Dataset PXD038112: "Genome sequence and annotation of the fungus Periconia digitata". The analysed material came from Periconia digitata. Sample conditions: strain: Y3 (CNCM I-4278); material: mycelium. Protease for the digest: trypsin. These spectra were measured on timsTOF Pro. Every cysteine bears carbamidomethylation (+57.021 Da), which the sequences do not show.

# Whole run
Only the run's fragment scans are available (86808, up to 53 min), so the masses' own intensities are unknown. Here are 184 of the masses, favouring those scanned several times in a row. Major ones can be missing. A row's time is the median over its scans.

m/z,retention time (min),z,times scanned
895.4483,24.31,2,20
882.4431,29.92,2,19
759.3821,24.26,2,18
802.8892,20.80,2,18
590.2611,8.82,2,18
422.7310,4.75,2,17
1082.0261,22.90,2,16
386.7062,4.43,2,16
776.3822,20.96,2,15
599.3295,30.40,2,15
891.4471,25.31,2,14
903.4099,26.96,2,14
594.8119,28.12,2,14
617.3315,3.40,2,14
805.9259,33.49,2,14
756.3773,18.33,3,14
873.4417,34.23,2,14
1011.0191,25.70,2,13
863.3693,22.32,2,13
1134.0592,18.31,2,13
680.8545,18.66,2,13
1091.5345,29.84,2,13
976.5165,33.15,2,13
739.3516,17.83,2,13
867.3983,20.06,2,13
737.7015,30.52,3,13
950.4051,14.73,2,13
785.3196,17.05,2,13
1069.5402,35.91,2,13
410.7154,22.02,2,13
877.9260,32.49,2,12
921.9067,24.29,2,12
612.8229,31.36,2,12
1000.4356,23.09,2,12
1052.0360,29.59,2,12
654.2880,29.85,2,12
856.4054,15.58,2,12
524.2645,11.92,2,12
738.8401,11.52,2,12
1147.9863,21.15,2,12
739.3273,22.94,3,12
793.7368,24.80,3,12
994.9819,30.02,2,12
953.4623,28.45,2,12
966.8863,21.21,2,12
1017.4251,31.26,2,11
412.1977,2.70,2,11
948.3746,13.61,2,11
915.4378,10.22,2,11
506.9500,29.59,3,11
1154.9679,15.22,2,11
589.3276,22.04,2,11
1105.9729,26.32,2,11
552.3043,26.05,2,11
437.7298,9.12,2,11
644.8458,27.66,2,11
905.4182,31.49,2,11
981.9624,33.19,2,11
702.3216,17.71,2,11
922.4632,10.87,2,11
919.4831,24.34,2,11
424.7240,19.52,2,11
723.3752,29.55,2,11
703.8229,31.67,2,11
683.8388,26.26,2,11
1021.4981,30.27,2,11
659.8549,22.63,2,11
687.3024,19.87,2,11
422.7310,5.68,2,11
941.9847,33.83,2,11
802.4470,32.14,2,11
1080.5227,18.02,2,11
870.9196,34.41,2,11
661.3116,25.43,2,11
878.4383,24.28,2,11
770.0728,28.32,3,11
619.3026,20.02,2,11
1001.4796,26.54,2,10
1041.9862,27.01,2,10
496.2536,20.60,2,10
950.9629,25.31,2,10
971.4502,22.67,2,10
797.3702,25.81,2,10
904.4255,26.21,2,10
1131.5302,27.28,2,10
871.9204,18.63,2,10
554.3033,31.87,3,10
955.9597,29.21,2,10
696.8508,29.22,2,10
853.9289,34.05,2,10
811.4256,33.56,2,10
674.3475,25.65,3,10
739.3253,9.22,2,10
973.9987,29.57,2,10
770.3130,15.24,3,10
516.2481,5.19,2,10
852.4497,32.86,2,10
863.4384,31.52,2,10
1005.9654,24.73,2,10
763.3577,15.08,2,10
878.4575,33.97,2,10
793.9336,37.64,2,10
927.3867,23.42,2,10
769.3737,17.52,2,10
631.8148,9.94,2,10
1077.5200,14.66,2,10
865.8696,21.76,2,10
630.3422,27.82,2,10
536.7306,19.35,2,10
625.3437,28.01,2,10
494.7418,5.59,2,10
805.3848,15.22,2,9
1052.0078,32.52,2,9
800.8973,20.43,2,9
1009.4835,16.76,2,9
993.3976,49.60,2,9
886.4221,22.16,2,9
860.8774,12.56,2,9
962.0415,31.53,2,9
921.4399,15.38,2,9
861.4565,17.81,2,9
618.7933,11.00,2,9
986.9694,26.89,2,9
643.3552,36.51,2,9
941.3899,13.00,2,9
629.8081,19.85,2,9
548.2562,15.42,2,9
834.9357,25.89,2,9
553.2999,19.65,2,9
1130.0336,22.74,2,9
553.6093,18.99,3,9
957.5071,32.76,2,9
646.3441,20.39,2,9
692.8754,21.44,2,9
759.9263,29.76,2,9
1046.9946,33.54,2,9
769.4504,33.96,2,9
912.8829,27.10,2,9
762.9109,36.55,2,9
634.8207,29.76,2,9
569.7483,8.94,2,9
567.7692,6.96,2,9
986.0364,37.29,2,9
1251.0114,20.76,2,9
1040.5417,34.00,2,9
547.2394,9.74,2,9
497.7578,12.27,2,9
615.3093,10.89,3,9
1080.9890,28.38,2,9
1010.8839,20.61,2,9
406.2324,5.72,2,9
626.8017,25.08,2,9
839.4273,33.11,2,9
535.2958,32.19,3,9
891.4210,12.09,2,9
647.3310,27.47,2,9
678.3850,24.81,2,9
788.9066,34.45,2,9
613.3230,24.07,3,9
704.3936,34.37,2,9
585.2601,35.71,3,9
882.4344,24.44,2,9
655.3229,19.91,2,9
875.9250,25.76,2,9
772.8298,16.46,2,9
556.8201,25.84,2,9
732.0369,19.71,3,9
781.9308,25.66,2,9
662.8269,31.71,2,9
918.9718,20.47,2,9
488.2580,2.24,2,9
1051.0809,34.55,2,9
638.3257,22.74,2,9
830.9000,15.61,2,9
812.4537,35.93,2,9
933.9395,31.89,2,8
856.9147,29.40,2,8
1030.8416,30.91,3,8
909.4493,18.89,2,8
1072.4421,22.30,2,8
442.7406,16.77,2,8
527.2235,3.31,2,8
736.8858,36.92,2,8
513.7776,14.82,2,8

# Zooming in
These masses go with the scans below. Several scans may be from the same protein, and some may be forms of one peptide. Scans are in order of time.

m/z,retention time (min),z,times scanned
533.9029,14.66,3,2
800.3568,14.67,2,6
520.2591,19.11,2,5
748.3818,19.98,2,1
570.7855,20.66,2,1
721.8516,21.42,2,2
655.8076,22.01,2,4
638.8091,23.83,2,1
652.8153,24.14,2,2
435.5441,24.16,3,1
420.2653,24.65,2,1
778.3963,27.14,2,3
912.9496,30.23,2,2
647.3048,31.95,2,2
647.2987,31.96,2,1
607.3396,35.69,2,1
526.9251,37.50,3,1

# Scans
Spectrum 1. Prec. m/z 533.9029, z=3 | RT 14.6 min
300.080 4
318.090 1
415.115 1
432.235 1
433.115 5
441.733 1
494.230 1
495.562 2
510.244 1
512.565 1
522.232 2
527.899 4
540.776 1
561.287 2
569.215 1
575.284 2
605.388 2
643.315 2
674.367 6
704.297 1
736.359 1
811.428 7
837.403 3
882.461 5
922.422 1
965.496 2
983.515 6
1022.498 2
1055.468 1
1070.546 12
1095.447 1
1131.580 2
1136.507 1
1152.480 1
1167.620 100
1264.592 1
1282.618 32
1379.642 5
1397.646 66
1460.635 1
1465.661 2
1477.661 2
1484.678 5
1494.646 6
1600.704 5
Best hit: DSDDPSTAHLEEGVK
ID confidence: almost certain, 99%
Fragment matches: 432.235 y4 | 561.287 y5 | 674.367 y6 | 811.428 y7 | 882.461 y8 | 441.733 y8(2+) | 983.515 y9 | 1070.546 y10 | 1167.620 y11 | 1282.618 y12 | 1397.646 y13 | 1484.678 y14 | 495.562 y14(3+) | 318.090 b3 | 433.115 b4 | 965.496 y9-H2O | 575.284 y11-H2O(2+) | 1264.592 y12-H2O | 1379.642 y13-H2O | 300.080 b3-H2O | 415.115 b4-H2O | 527.899 p-H2O(3+) | 494.230 internal-PSTAH

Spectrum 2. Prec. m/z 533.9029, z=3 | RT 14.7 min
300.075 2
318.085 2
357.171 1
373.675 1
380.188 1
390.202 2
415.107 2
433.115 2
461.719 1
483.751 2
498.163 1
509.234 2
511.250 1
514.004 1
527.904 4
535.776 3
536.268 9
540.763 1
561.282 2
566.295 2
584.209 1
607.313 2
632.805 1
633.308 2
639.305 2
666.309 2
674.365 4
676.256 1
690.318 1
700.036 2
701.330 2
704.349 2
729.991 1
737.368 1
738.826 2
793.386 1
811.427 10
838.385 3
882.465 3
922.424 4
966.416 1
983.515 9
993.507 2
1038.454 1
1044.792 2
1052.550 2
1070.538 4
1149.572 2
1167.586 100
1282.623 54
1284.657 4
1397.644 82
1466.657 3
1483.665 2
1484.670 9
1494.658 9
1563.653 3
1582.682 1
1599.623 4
Same precursor as scan 1 and at about the same time. Shared peaks include scan 1's y6, y7, y8, y9, y10, y12, y13 and y14.
Best hit: DSDDPSTAHLEEGVK
ID confidence: almost certain, 99%
Fragment matches: 561.282 y5 | 674.365 y6 | 811.427 y7 | 882.465 y8 | 983.515 y9 | 1070.538 y10 | 535.776 y10(2+) | 1167.586 y11 | 1282.623 y12 | 1397.644 y13 | 1484.670 y14 | 318.085 b3 | 433.115 b4 | 483.751 y9-NH3(2+) | 1052.550 y10-H2O | 1149.572 y11-H2O | 632.805 y12-H2O(2+) | 633.308 y12-NH3(2+) | 690.318 y13-H2O(2+) | 1466.657 y14-H2O | 300.075 b3-H2O | 415.107 b4-H2O | 527.904 p-H2O(3+) | 357.171 internal-PSTA | 380.188 internal-HLE | 509.234 internal-HLEE | 607.313 internal-PSTAHL

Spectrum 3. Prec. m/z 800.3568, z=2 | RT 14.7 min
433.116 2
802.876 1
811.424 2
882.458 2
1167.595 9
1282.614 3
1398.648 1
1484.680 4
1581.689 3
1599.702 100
The same neutral mass as scan 1, in a different charge state and at about the same time. Recurring here: that scan's b4, y7, y8, y11, y12 and y14.
Best hit: DSDDPSTAHLEEGVK
ID confidence: highly likely, 90%
Fragment matches: 811.424 y7 | 882.458 y8 | 1167.595 y11 | 1282.614 y12 | 1484.680 y14 | 433.116 b4 | 1599.702 p

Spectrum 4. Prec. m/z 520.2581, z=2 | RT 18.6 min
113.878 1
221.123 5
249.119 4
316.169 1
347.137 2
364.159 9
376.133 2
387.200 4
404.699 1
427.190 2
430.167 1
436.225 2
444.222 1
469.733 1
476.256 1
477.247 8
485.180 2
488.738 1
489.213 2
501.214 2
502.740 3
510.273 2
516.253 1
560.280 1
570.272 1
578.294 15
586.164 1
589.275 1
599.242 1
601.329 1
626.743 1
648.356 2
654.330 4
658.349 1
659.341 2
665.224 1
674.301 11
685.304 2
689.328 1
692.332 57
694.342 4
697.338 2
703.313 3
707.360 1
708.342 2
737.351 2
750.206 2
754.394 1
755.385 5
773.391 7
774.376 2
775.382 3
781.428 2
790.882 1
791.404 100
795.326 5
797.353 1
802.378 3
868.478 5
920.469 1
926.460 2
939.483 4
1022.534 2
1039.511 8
Best hit: TFVNTLCGK
ID confidence: almost certain, 99%
Fragment matches: 364.159 y3 | 477.247 y4 | 578.294 y5 | 692.332 y6 | 791.404 y7 | 469.733 y8(2+) | 249.119 b2 | 347.137 y3-NH3 | 560.280 y5-H2O | 773.391 y7-H2O | 774.376 y7-NH3 | 387.200 y7-H2O(2+) | 920.469 y8-H2O | 444.222 b4-H2O | 658.349 b6-H2O | 659.341 b6-NH3 | 221.123 a2 | 1039.511 p

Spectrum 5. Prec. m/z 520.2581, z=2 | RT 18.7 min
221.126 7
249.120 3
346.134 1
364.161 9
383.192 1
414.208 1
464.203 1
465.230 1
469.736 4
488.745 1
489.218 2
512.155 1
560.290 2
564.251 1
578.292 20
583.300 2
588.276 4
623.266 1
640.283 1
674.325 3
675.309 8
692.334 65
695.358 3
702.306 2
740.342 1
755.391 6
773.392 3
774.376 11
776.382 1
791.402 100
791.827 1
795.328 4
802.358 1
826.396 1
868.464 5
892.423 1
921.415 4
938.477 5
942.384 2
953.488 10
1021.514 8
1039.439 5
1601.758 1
The same precursor as scan 4 and at about the same time. The peaks in common include that scan's b2, y3, y5, y6, y7 and y8(2+).
Best hit: TFVNTLCGK
ID confidence: almost certain, 99%
Fragment matches: 364.161 y3 | 578.292 y5 | 692.334 y6 | 791.402 y7 | 938.477 y8 | 469.736 y8(2+) | 249.120 b2 | 560.290 y5-H2O | 674.325 y6-H2O | 675.309 y6-NH3 | 773.392 y7-H2O | 774.376 y7-NH3 | 221.126 a2

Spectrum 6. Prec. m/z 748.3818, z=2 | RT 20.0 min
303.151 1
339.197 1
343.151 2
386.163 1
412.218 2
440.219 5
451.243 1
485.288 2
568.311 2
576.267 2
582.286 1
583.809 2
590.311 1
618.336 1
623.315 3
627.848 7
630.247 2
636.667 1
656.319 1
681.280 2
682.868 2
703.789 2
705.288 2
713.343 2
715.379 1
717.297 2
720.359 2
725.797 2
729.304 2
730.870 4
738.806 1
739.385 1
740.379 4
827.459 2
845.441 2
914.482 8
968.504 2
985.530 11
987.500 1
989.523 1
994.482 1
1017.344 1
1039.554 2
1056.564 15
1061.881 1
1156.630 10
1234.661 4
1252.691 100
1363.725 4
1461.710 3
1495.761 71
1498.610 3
Best hit: NEPVAASLETSLHK
ID confidence: highly likely, 90%
Fragment matches: 827.459 y7 | 914.482 y8 | 985.530 y9 | 1056.564 y10 | 1252.691 y12 | 440.219 b4 | 582.286 b6 | 568.311 y5-NH3 | 968.504 y9-NH3 | 1039.554 y10-NH3 | 1234.661 y12-H2O | 618.336 y12-NH3(2+) | 1363.725 y13-H2O | 994.482 b10-H2O | 412.218 a4 | 739.385 p-H2O(2+) | 1495.761 p

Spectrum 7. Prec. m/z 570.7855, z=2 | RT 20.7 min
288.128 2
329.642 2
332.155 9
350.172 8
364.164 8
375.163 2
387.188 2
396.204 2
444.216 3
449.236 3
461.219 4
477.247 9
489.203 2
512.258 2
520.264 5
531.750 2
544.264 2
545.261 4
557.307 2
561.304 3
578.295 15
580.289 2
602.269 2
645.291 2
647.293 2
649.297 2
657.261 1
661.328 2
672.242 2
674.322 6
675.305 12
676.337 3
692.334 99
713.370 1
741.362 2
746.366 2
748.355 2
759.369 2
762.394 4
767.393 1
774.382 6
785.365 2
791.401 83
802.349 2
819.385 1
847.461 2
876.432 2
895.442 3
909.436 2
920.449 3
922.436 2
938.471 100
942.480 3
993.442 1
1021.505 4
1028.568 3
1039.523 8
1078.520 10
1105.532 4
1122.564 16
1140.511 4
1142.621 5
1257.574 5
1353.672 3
Against scan 4, this peptide measures about 101.05 Da heavier. Recurring here: scan 4's y3, y4, y5, y6 and y7. Shifted by that mass, divided by the ion's charge: scan 4's b2 to 350.172 (b3 here), y8(2+) to 520.264 (y9(2+) here).
Best hit: TTFVNTLCGK
ID confidence: almost certain, 99%
Fragment matches: 364.164 y3 | 477.247 y4 | 578.295 y5 | 692.334 y6 | 791.401 y7 | 396.204 y7(2+) | 938.471 y8 | 1039.523 y9 | 520.264 y9(2+) | 350.172 b3 | 449.236 b4 | 674.322 y6-H2O | 675.305 y6-NH3 | 774.382 y7-NH3 | 920.449 y8-H2O | 1021.505 y9-H2O | 332.155 b3-H2O | 545.261 b5-H2O | 647.293 b6-NH3

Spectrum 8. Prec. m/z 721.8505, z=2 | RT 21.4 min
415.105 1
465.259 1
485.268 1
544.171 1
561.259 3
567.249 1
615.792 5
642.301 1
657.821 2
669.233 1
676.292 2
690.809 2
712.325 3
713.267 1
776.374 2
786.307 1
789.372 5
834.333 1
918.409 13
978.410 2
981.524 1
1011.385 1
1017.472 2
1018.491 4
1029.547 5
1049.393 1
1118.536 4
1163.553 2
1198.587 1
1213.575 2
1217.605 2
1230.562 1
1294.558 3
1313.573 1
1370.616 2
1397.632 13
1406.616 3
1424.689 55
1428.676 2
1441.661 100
Best hit: QPVTVELDEEGAR
ID confidence: highly likely, 90%
Fragment matches: 561.259 y5 | 676.292 y6 | 789.372 y7 | 918.409 y8 | 1017.472 y9 | 1118.536 y10 | 1217.605 y11 | 657.821 y12(2+)

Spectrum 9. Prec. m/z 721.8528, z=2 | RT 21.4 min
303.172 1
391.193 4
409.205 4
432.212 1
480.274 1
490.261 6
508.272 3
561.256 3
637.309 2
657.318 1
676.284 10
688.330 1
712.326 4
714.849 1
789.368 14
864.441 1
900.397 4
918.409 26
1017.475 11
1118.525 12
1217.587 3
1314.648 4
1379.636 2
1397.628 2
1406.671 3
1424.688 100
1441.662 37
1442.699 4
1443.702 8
Same precursor as scan 8 and at about the same time. Shared peaks include scan 8's y5, y6, y7, y8, y9, y10 and y11.
Best hit: QPVTVELDEEGAR
ID confidence: almost certain, 99%
Fragment matches: 303.172 y3 | 432.212 y4 | 561.256 y5 | 676.284 y6 | 789.368 y7 | 918.409 y8 | 1017.475 y9 | 1118.525 y10 | 1217.587 y11 | 1314.648 y12 | 900.397 y8-H2O | 409.205 b4-NH3 | 508.272 b5-NH3 | 637.309 b6-NH3 | 864.441 b8-H2O | 1442.699 p

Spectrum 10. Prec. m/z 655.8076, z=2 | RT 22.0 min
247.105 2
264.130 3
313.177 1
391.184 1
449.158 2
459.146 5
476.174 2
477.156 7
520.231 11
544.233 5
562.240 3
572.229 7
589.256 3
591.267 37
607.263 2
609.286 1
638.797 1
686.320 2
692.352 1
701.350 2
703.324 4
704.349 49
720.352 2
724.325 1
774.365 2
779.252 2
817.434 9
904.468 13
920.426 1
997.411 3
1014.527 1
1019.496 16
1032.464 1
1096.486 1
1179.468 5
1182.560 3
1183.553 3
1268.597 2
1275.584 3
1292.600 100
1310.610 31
Best hit: QYDSILAEESR
ID confidence: almost certain, 99%
Fragment matches: 391.184 y3 | 520.231 y4 | 591.267 y5 | 704.349 y6 | 817.434 y7 | 904.468 y8 | 1019.496 y9 | 1182.560 y10 | 607.263 b5 | 720.352 b6 | 920.426 b8 | 476.174 b4-H2O | 477.156 b4-NH3 | 589.256 b5-H2O | 703.324 b6-NH3 | 774.365 b7-NH3 | 264.130 a2 | 692.352 a6 | 1310.610 p | 1183.553 y10 isotope

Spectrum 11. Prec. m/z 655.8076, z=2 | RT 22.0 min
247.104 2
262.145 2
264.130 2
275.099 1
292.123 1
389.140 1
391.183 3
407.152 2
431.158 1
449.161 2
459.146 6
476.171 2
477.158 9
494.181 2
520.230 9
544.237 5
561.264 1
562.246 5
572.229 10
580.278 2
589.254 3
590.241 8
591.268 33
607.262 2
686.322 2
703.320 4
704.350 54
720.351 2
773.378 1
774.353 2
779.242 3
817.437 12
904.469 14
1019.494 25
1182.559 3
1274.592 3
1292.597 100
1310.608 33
Same precursor as scan 10 and at about the same time. Recurring here: that scan's y3, y4, y5, y6, y7, y8, y9 and y10.
Best hit: QYDSILAEESR
ID confidence: almost certain, 99%
Fragment matches: 262.145 y2 | 391.183 y3 | 520.230 y4 | 591.268 y5 | 704.350 y6 | 817.437 y7 | 904.469 y8 | 1019.494 y9 | 1182.559 y10 | 292.123 b2 | 407.152 b3 | 494.181 b4 | 607.262 b5 | 720.351 b6 | 275.099 b2-NH3 | 389.140 b3-H2O | 476.171 b4-H2O | 477.158 b4-NH3 | 589.254 b5-H2O | 590.241 b5-NH3 | 703.320 b6-NH3 | 773.378 b7-H2O | 774.353 b7-NH3 | 264.130 a2 | 1310.608 p

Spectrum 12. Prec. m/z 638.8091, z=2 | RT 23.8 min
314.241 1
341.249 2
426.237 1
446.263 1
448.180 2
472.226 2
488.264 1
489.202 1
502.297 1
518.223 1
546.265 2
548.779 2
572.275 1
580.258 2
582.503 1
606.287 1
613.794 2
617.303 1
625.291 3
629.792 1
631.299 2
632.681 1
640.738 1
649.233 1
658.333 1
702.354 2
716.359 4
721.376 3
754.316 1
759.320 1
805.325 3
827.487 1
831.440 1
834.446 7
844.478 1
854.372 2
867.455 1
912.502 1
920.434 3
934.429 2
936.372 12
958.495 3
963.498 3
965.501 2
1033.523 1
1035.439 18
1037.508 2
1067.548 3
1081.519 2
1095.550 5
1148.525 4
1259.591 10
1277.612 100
Best hit: KLVMEDIEHY
ID confidence: almost certain, 99%
Fragment matches: 448.180 y3 | 805.325 y6 | 936.372 y7 | 1035.439 y8 | 518.223 y8(2+) | 1148.525 y9 | 341.249 b3 | 716.359 b6 | 958.495 b8 | 1095.550 b9 | 1067.548 a9 | 489.202 internal-MEDI

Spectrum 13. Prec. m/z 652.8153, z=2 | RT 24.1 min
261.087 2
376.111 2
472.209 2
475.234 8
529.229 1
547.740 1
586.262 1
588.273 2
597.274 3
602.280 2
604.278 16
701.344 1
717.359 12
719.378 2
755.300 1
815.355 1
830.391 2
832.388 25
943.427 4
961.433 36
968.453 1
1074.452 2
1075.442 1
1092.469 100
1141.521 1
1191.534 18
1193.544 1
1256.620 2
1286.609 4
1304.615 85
Best hit: LVMEDIEHYR
ID confidence: almost certain, 99%
Fragment matches: 475.234 y3 | 604.278 y4 | 717.359 y5 | 832.388 y6 | 961.433 y7 | 1092.469 y8 | 1191.534 y9 | 588.273 b5 | 701.344 b6 | 830.391 b7 | 586.262 y4-H2O | 815.355 y6-NH3 | 943.427 y7-H2O | 472.209 y7-H2O(2+) | 1074.452 y8-H2O | 1075.442 y8-NH3 | 1304.615 p | 261.087 internal-ME | 376.111 internal-MED

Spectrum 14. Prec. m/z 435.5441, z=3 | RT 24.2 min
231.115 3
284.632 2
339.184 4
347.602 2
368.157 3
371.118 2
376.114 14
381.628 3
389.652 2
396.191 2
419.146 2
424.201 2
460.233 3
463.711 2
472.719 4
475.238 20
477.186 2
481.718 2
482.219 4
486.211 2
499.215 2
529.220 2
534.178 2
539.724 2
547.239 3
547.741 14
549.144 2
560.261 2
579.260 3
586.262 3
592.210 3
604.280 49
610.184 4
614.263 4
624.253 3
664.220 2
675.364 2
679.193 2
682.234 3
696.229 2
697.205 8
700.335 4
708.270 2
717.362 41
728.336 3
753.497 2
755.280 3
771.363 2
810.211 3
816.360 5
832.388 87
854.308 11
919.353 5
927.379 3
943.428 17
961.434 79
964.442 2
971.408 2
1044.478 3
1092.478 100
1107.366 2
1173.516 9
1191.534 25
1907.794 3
The same neutral mass as scan 13, in a different charge state and at about the same time. The peaks in common include scan 13's y3, y4, y5, y6, y7, y8 and y9.
Best hit: LVMEDIEHYR
ID confidence: almost certain, 99%
Fragment matches: 475.238 y3 | 604.280 y4 | 717.362 y5 | 832.388 y6 | 961.434 y7 | 1092.478 y8 | 1191.534 y9 | 700.335 y5-NH3 | 943.428 y7-H2O | 231.115 internal-VM | 376.114 internal-MED

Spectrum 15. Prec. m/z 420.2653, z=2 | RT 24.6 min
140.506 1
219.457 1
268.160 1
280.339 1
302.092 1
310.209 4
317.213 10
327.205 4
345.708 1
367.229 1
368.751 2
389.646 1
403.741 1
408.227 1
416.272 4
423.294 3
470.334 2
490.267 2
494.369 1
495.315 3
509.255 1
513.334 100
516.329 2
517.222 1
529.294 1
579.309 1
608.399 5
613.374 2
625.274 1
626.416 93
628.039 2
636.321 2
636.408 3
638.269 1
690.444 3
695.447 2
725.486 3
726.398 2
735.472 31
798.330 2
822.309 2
Best hit: NVIPVIGK
ID confidence: almost certain, 98%
Fragment matches: 317.213 y3 | 513.334 y5 | 626.416 y6 | 725.486 y7 | 327.205 b3 | 636.408 b6 | 310.209 internal-VIP | 367.229 internal-PVIG | 423.294 internal-IPVI

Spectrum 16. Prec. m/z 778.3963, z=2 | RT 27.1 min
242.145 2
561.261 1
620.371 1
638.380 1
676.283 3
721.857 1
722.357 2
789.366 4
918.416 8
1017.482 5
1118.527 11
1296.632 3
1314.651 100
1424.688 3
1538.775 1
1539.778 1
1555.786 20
Against scan 9, this peptide measures about 113.09 Da heavier. Recurring here: scan 9's y5, y6, y7, y8, y9, y10 and y12.
Best hit: IQPVTVELDEEGAR
ID confidence: almost certain, 99%
Fragment matches: 561.261 y5 | 676.283 y6 | 789.366 y7 | 918.416 y8 | 1017.482 y9 | 1118.527 y10 | 1314.651 y12 | 721.857 y13(2+) | 638.380 b6 | 1296.632 y12-H2O | 1424.688 y13-H2O | 620.371 b6-H2O | 1555.786 p

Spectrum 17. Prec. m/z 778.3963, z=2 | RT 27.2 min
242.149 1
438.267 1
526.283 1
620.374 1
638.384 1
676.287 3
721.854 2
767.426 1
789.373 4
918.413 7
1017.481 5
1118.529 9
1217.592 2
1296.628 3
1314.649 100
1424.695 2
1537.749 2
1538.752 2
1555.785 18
Same precursor as scan 16 and at about the same time. The peaks in common include scan 16's b6, y6, y7, y8, y9, y10, y12 and y13(2+).
Best hit: IQPVTVELDEEGAR
ID confidence: almost certain, 99%
Fragment matches: 676.287 y6 | 789.373 y7 | 918.413 y8 | 1017.481 y9 | 1118.529 y10 | 1217.592 y11 | 1314.649 y12 | 721.854 y13(2+) | 242.149 b2 | 438.267 b4 | 638.384 b6 | 767.426 b7 | 1296.628 y12-H2O | 1424.695 y13-H2O | 620.374 b6-H2O | 1555.785 p | 526.283 internal-PVTVE

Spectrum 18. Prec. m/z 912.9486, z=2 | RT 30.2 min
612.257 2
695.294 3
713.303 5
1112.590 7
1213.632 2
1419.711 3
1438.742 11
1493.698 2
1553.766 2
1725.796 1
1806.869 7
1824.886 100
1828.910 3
Best hit: VGDDPQTPLDQELIER
ID confidence: highly likely, 90%
Fragment matches: 1112.590 y9 | 1213.632 y10 | 1438.742 y12 | 1553.766 y13 | 612.257 b6 | 713.303 b7 | 695.294 b7-H2O | 1824.886 p

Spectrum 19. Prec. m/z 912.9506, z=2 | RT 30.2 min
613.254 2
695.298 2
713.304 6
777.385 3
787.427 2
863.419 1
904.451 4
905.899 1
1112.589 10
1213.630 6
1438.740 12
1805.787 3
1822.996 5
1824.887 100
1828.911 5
The same precursor as scan 18 and at about the same time. Recurring here: scan 18's b7, y9, y10 and y12.
Best hit: VGDDPQTPLDQELIER
ID confidence: highly likely, 90%
Fragment matches: 787.427 y6 | 1112.589 y9 | 1213.630 y10 | 1438.740 y12 | 777.385 y13(2+) | 863.419 y15(2+) | 713.304 b7 | 695.298 b7-H2O | 1824.887 p

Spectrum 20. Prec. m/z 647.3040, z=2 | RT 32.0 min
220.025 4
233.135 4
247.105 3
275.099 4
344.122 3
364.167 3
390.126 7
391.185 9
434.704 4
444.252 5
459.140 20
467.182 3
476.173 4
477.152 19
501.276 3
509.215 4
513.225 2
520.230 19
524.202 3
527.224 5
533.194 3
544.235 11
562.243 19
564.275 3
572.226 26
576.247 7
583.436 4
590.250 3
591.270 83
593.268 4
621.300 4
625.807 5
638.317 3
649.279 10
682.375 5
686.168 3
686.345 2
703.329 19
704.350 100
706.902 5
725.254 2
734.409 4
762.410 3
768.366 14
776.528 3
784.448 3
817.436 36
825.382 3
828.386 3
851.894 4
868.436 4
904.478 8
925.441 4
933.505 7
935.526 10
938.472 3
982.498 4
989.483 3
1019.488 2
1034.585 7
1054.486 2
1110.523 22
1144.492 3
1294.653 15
Against scan 10, this peptide measures about 17.01 Da lighter. The peaks in common include scan 10's y3, y4, y5, y6, y7, y8 and y9. Shifted by that mass: that scan's b5 to 590.250, b6 to 703.329.
Best hit: [Gln->pyro-Glu]-QYDSILAEESR
ID confidence: highly likely, 90%
Fragment matches: 391.185 y3 | 520.230 y4 | 591.270 y5 | 704.350 y6 | 817.436 y7 | 904.478 y8 | 1019.488 y9 | 275.099 b2 | 390.126 b3 | 477.152 b4 | 590.250 b5 | 703.329 b6 | 686.345 y6-H2O | 459.140 b4-H2O | 572.226 b5-H2O | 247.105 a2 | 562.243 a5

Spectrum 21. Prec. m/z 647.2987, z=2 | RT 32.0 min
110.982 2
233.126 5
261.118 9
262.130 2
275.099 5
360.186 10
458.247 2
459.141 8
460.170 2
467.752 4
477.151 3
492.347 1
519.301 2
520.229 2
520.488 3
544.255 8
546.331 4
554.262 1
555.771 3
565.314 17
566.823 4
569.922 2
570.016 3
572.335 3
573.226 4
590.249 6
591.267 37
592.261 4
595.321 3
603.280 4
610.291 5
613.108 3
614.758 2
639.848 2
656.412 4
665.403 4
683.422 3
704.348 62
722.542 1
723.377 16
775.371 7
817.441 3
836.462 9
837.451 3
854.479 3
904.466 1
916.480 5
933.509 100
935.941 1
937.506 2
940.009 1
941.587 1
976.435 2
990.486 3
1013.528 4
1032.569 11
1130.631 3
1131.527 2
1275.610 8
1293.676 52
The same precursor as scan 20 and at about the same time. Shared peaks include that scan's b2, b4, b5, y4, y5, y6, y7 and y8.
Best hit: [Gln->pyro-Glu]-QYDSILAEESR
ID confidence: almost certain, 99%
Fragment matches: 520.229 y4 | 591.267 y5 | 704.348 y6 | 817.441 y7 | 904.466 y8 | 275.099 b2 | 477.151 b4 | 590.249 b5 | 459.141 b4-H2O
Looks chimeric with: YPVPLLGQYSR/2 at m/z 646.85, with 360.186 b3 | 610.291 y5 | 933.509 y8 | 1032.569 y9

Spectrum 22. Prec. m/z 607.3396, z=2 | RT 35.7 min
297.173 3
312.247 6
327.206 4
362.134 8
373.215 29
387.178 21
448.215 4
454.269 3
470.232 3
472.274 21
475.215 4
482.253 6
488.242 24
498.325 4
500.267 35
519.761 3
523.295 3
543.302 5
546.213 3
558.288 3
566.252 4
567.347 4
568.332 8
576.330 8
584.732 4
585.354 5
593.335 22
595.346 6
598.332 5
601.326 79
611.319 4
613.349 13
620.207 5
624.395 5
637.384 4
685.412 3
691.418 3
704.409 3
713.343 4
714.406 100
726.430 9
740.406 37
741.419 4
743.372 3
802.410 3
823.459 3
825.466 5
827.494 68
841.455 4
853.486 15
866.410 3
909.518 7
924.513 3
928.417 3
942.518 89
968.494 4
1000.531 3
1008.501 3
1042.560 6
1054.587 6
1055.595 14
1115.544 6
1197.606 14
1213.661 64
Best hit: TGLDLILDPTR
ID confidence: almost certain, 99%
Fragment matches: 373.215 y3 | 488.242 y4 | 601.326 y5 | 714.406 y6 | 827.494 y7 | 942.518 y8 | 1055.595 y9 | 387.178 b4 | 500.267 b5 | 613.349 b6 | 726.430 b7 | 841.455 b8 | 470.232 y4-H2O | 924.513 y8-H2O | 482.253 b5-H2O | 595.346 b6-H2O | 823.459 b8-H2O | 472.274 a5 | 585.354 a6 | 598.332 p-H2O(2+) | 1213.661 p
Looks chimeric with: VDM[Oxidation]IFASFIR/2 at m/z 607.81, with 362.134 b3 | 475.215 b4 | 593.335 y5 | 740.406 y6 | 853.486 y7 | 1115.544 y9

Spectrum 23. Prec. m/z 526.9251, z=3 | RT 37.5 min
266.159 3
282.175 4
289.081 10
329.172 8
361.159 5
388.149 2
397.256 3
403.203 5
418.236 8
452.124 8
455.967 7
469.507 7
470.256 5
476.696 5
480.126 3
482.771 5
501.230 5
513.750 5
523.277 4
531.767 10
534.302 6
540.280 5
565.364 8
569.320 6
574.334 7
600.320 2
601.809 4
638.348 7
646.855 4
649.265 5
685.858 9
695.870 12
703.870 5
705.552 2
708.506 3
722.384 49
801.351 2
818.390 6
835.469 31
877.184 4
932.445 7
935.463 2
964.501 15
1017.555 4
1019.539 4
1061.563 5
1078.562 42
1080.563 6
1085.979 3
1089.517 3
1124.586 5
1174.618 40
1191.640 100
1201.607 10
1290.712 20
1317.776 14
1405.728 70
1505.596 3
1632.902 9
Best hit: [Acetyl]-MDVLNELSTHLHK
ID confidence: highly likely, 90%
Fragment matches: 397.256 y3 | 534.302 y4 | 722.384 y6 | 835.469 y7 | 418.236 y7(2+) | 964.501 y8 | 482.771 y8(2+) | 1078.562 y9 | 1191.640 y10 | 1290.712 y11 | 1405.728 y12 | 289.081 b2 | 388.149 b3 | 501.230 b4 | 266.159 y2-H2O | 1174.618 y10-NH3 | 470.256 internal-LNEL

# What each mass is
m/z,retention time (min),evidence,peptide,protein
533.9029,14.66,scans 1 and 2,DSDDPSTAHLEEGVK,Septin-type G domain-containing protein (A0A9W4U9E9)
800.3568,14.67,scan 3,DSDDPSTAHLEEGVK,Septin-type G domain-containing protein (A0A9W4U9E9)
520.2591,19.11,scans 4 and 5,TFVNTLCGK,Septin-type G domain-containing protein (A0A9W4U9E9)
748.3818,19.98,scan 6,NEPVAASLETSLHK,Uncharacterized protein (A0A9W4XW71)
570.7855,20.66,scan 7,TTFVNTLCGK,Septin-type G domain-containing protein (A0A9W4U9E9)
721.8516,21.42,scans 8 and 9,QPVTVELDEEGAR,Septin-type G domain-containing protein (A0A9W4U9E9)
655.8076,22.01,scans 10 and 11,QYDSILAEESR,Septin-type G domain-containing protein (A0A9W4U9E9)
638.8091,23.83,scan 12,KLVMEDIEHY,Septin-type G domain-containing protein (A0A9W4U9E9)
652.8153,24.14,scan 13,LVMEDIEHYR,Septin-type G domain-containing protein (A0A9W4U9E9)
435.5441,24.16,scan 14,LVMEDIEHYR,Septin-type G domain-containing protein (A0A9W4U9E9)
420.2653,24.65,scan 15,NVIPVIGK,Septin-type G domain-containing protein (A0A9W4U9E9)
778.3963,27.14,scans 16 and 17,IQPVTVELDEEGAR,Septin-type G domain-containing protein (A0A9W4U9E9)
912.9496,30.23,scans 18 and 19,VGDDPQTPLDQELIER,Uncharacterized protein (A0A9W4XW71)
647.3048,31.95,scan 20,[Gln->pyro-Glu]-QYDSILAEESR,Septin-type G domain-containing protein (A0A9W4U9E9)
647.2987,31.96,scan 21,[Gln->pyro-Glu]-QYDSILAEESR,Septin-type G domain-containing protein (A0A9W4U9E9)
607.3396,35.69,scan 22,TGLDLILDPTR,Uncharacterized protein (A0A9W4XW71)
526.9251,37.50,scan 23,[Acetyl]-MDVLNELSTHLHK,Uncharacterized protein (A0A9W4XW71)

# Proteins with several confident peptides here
- Scans 1, 2, 3, 4, 5, 7, 8, 9, 10, 11, 12, 13, 14, 15, 16, 17, 20 and 21: 9 peptides of Septin-type G domain-containing protein (PDIGIT_LOCUS3122, A0A9W4U9E9). These scans cover residues 32-41, 48-76, 107-117, 159-166 and 180-190 of its 375 residues.
- Scans 6, 18, 19, 22 and 23: 4 peptides of Uncharacterized protein (PDIGIT_LOCUS13577, A0A9W4XW71). These scans cover residues 1-29, 160-173 and 537-547 of its 631 residues.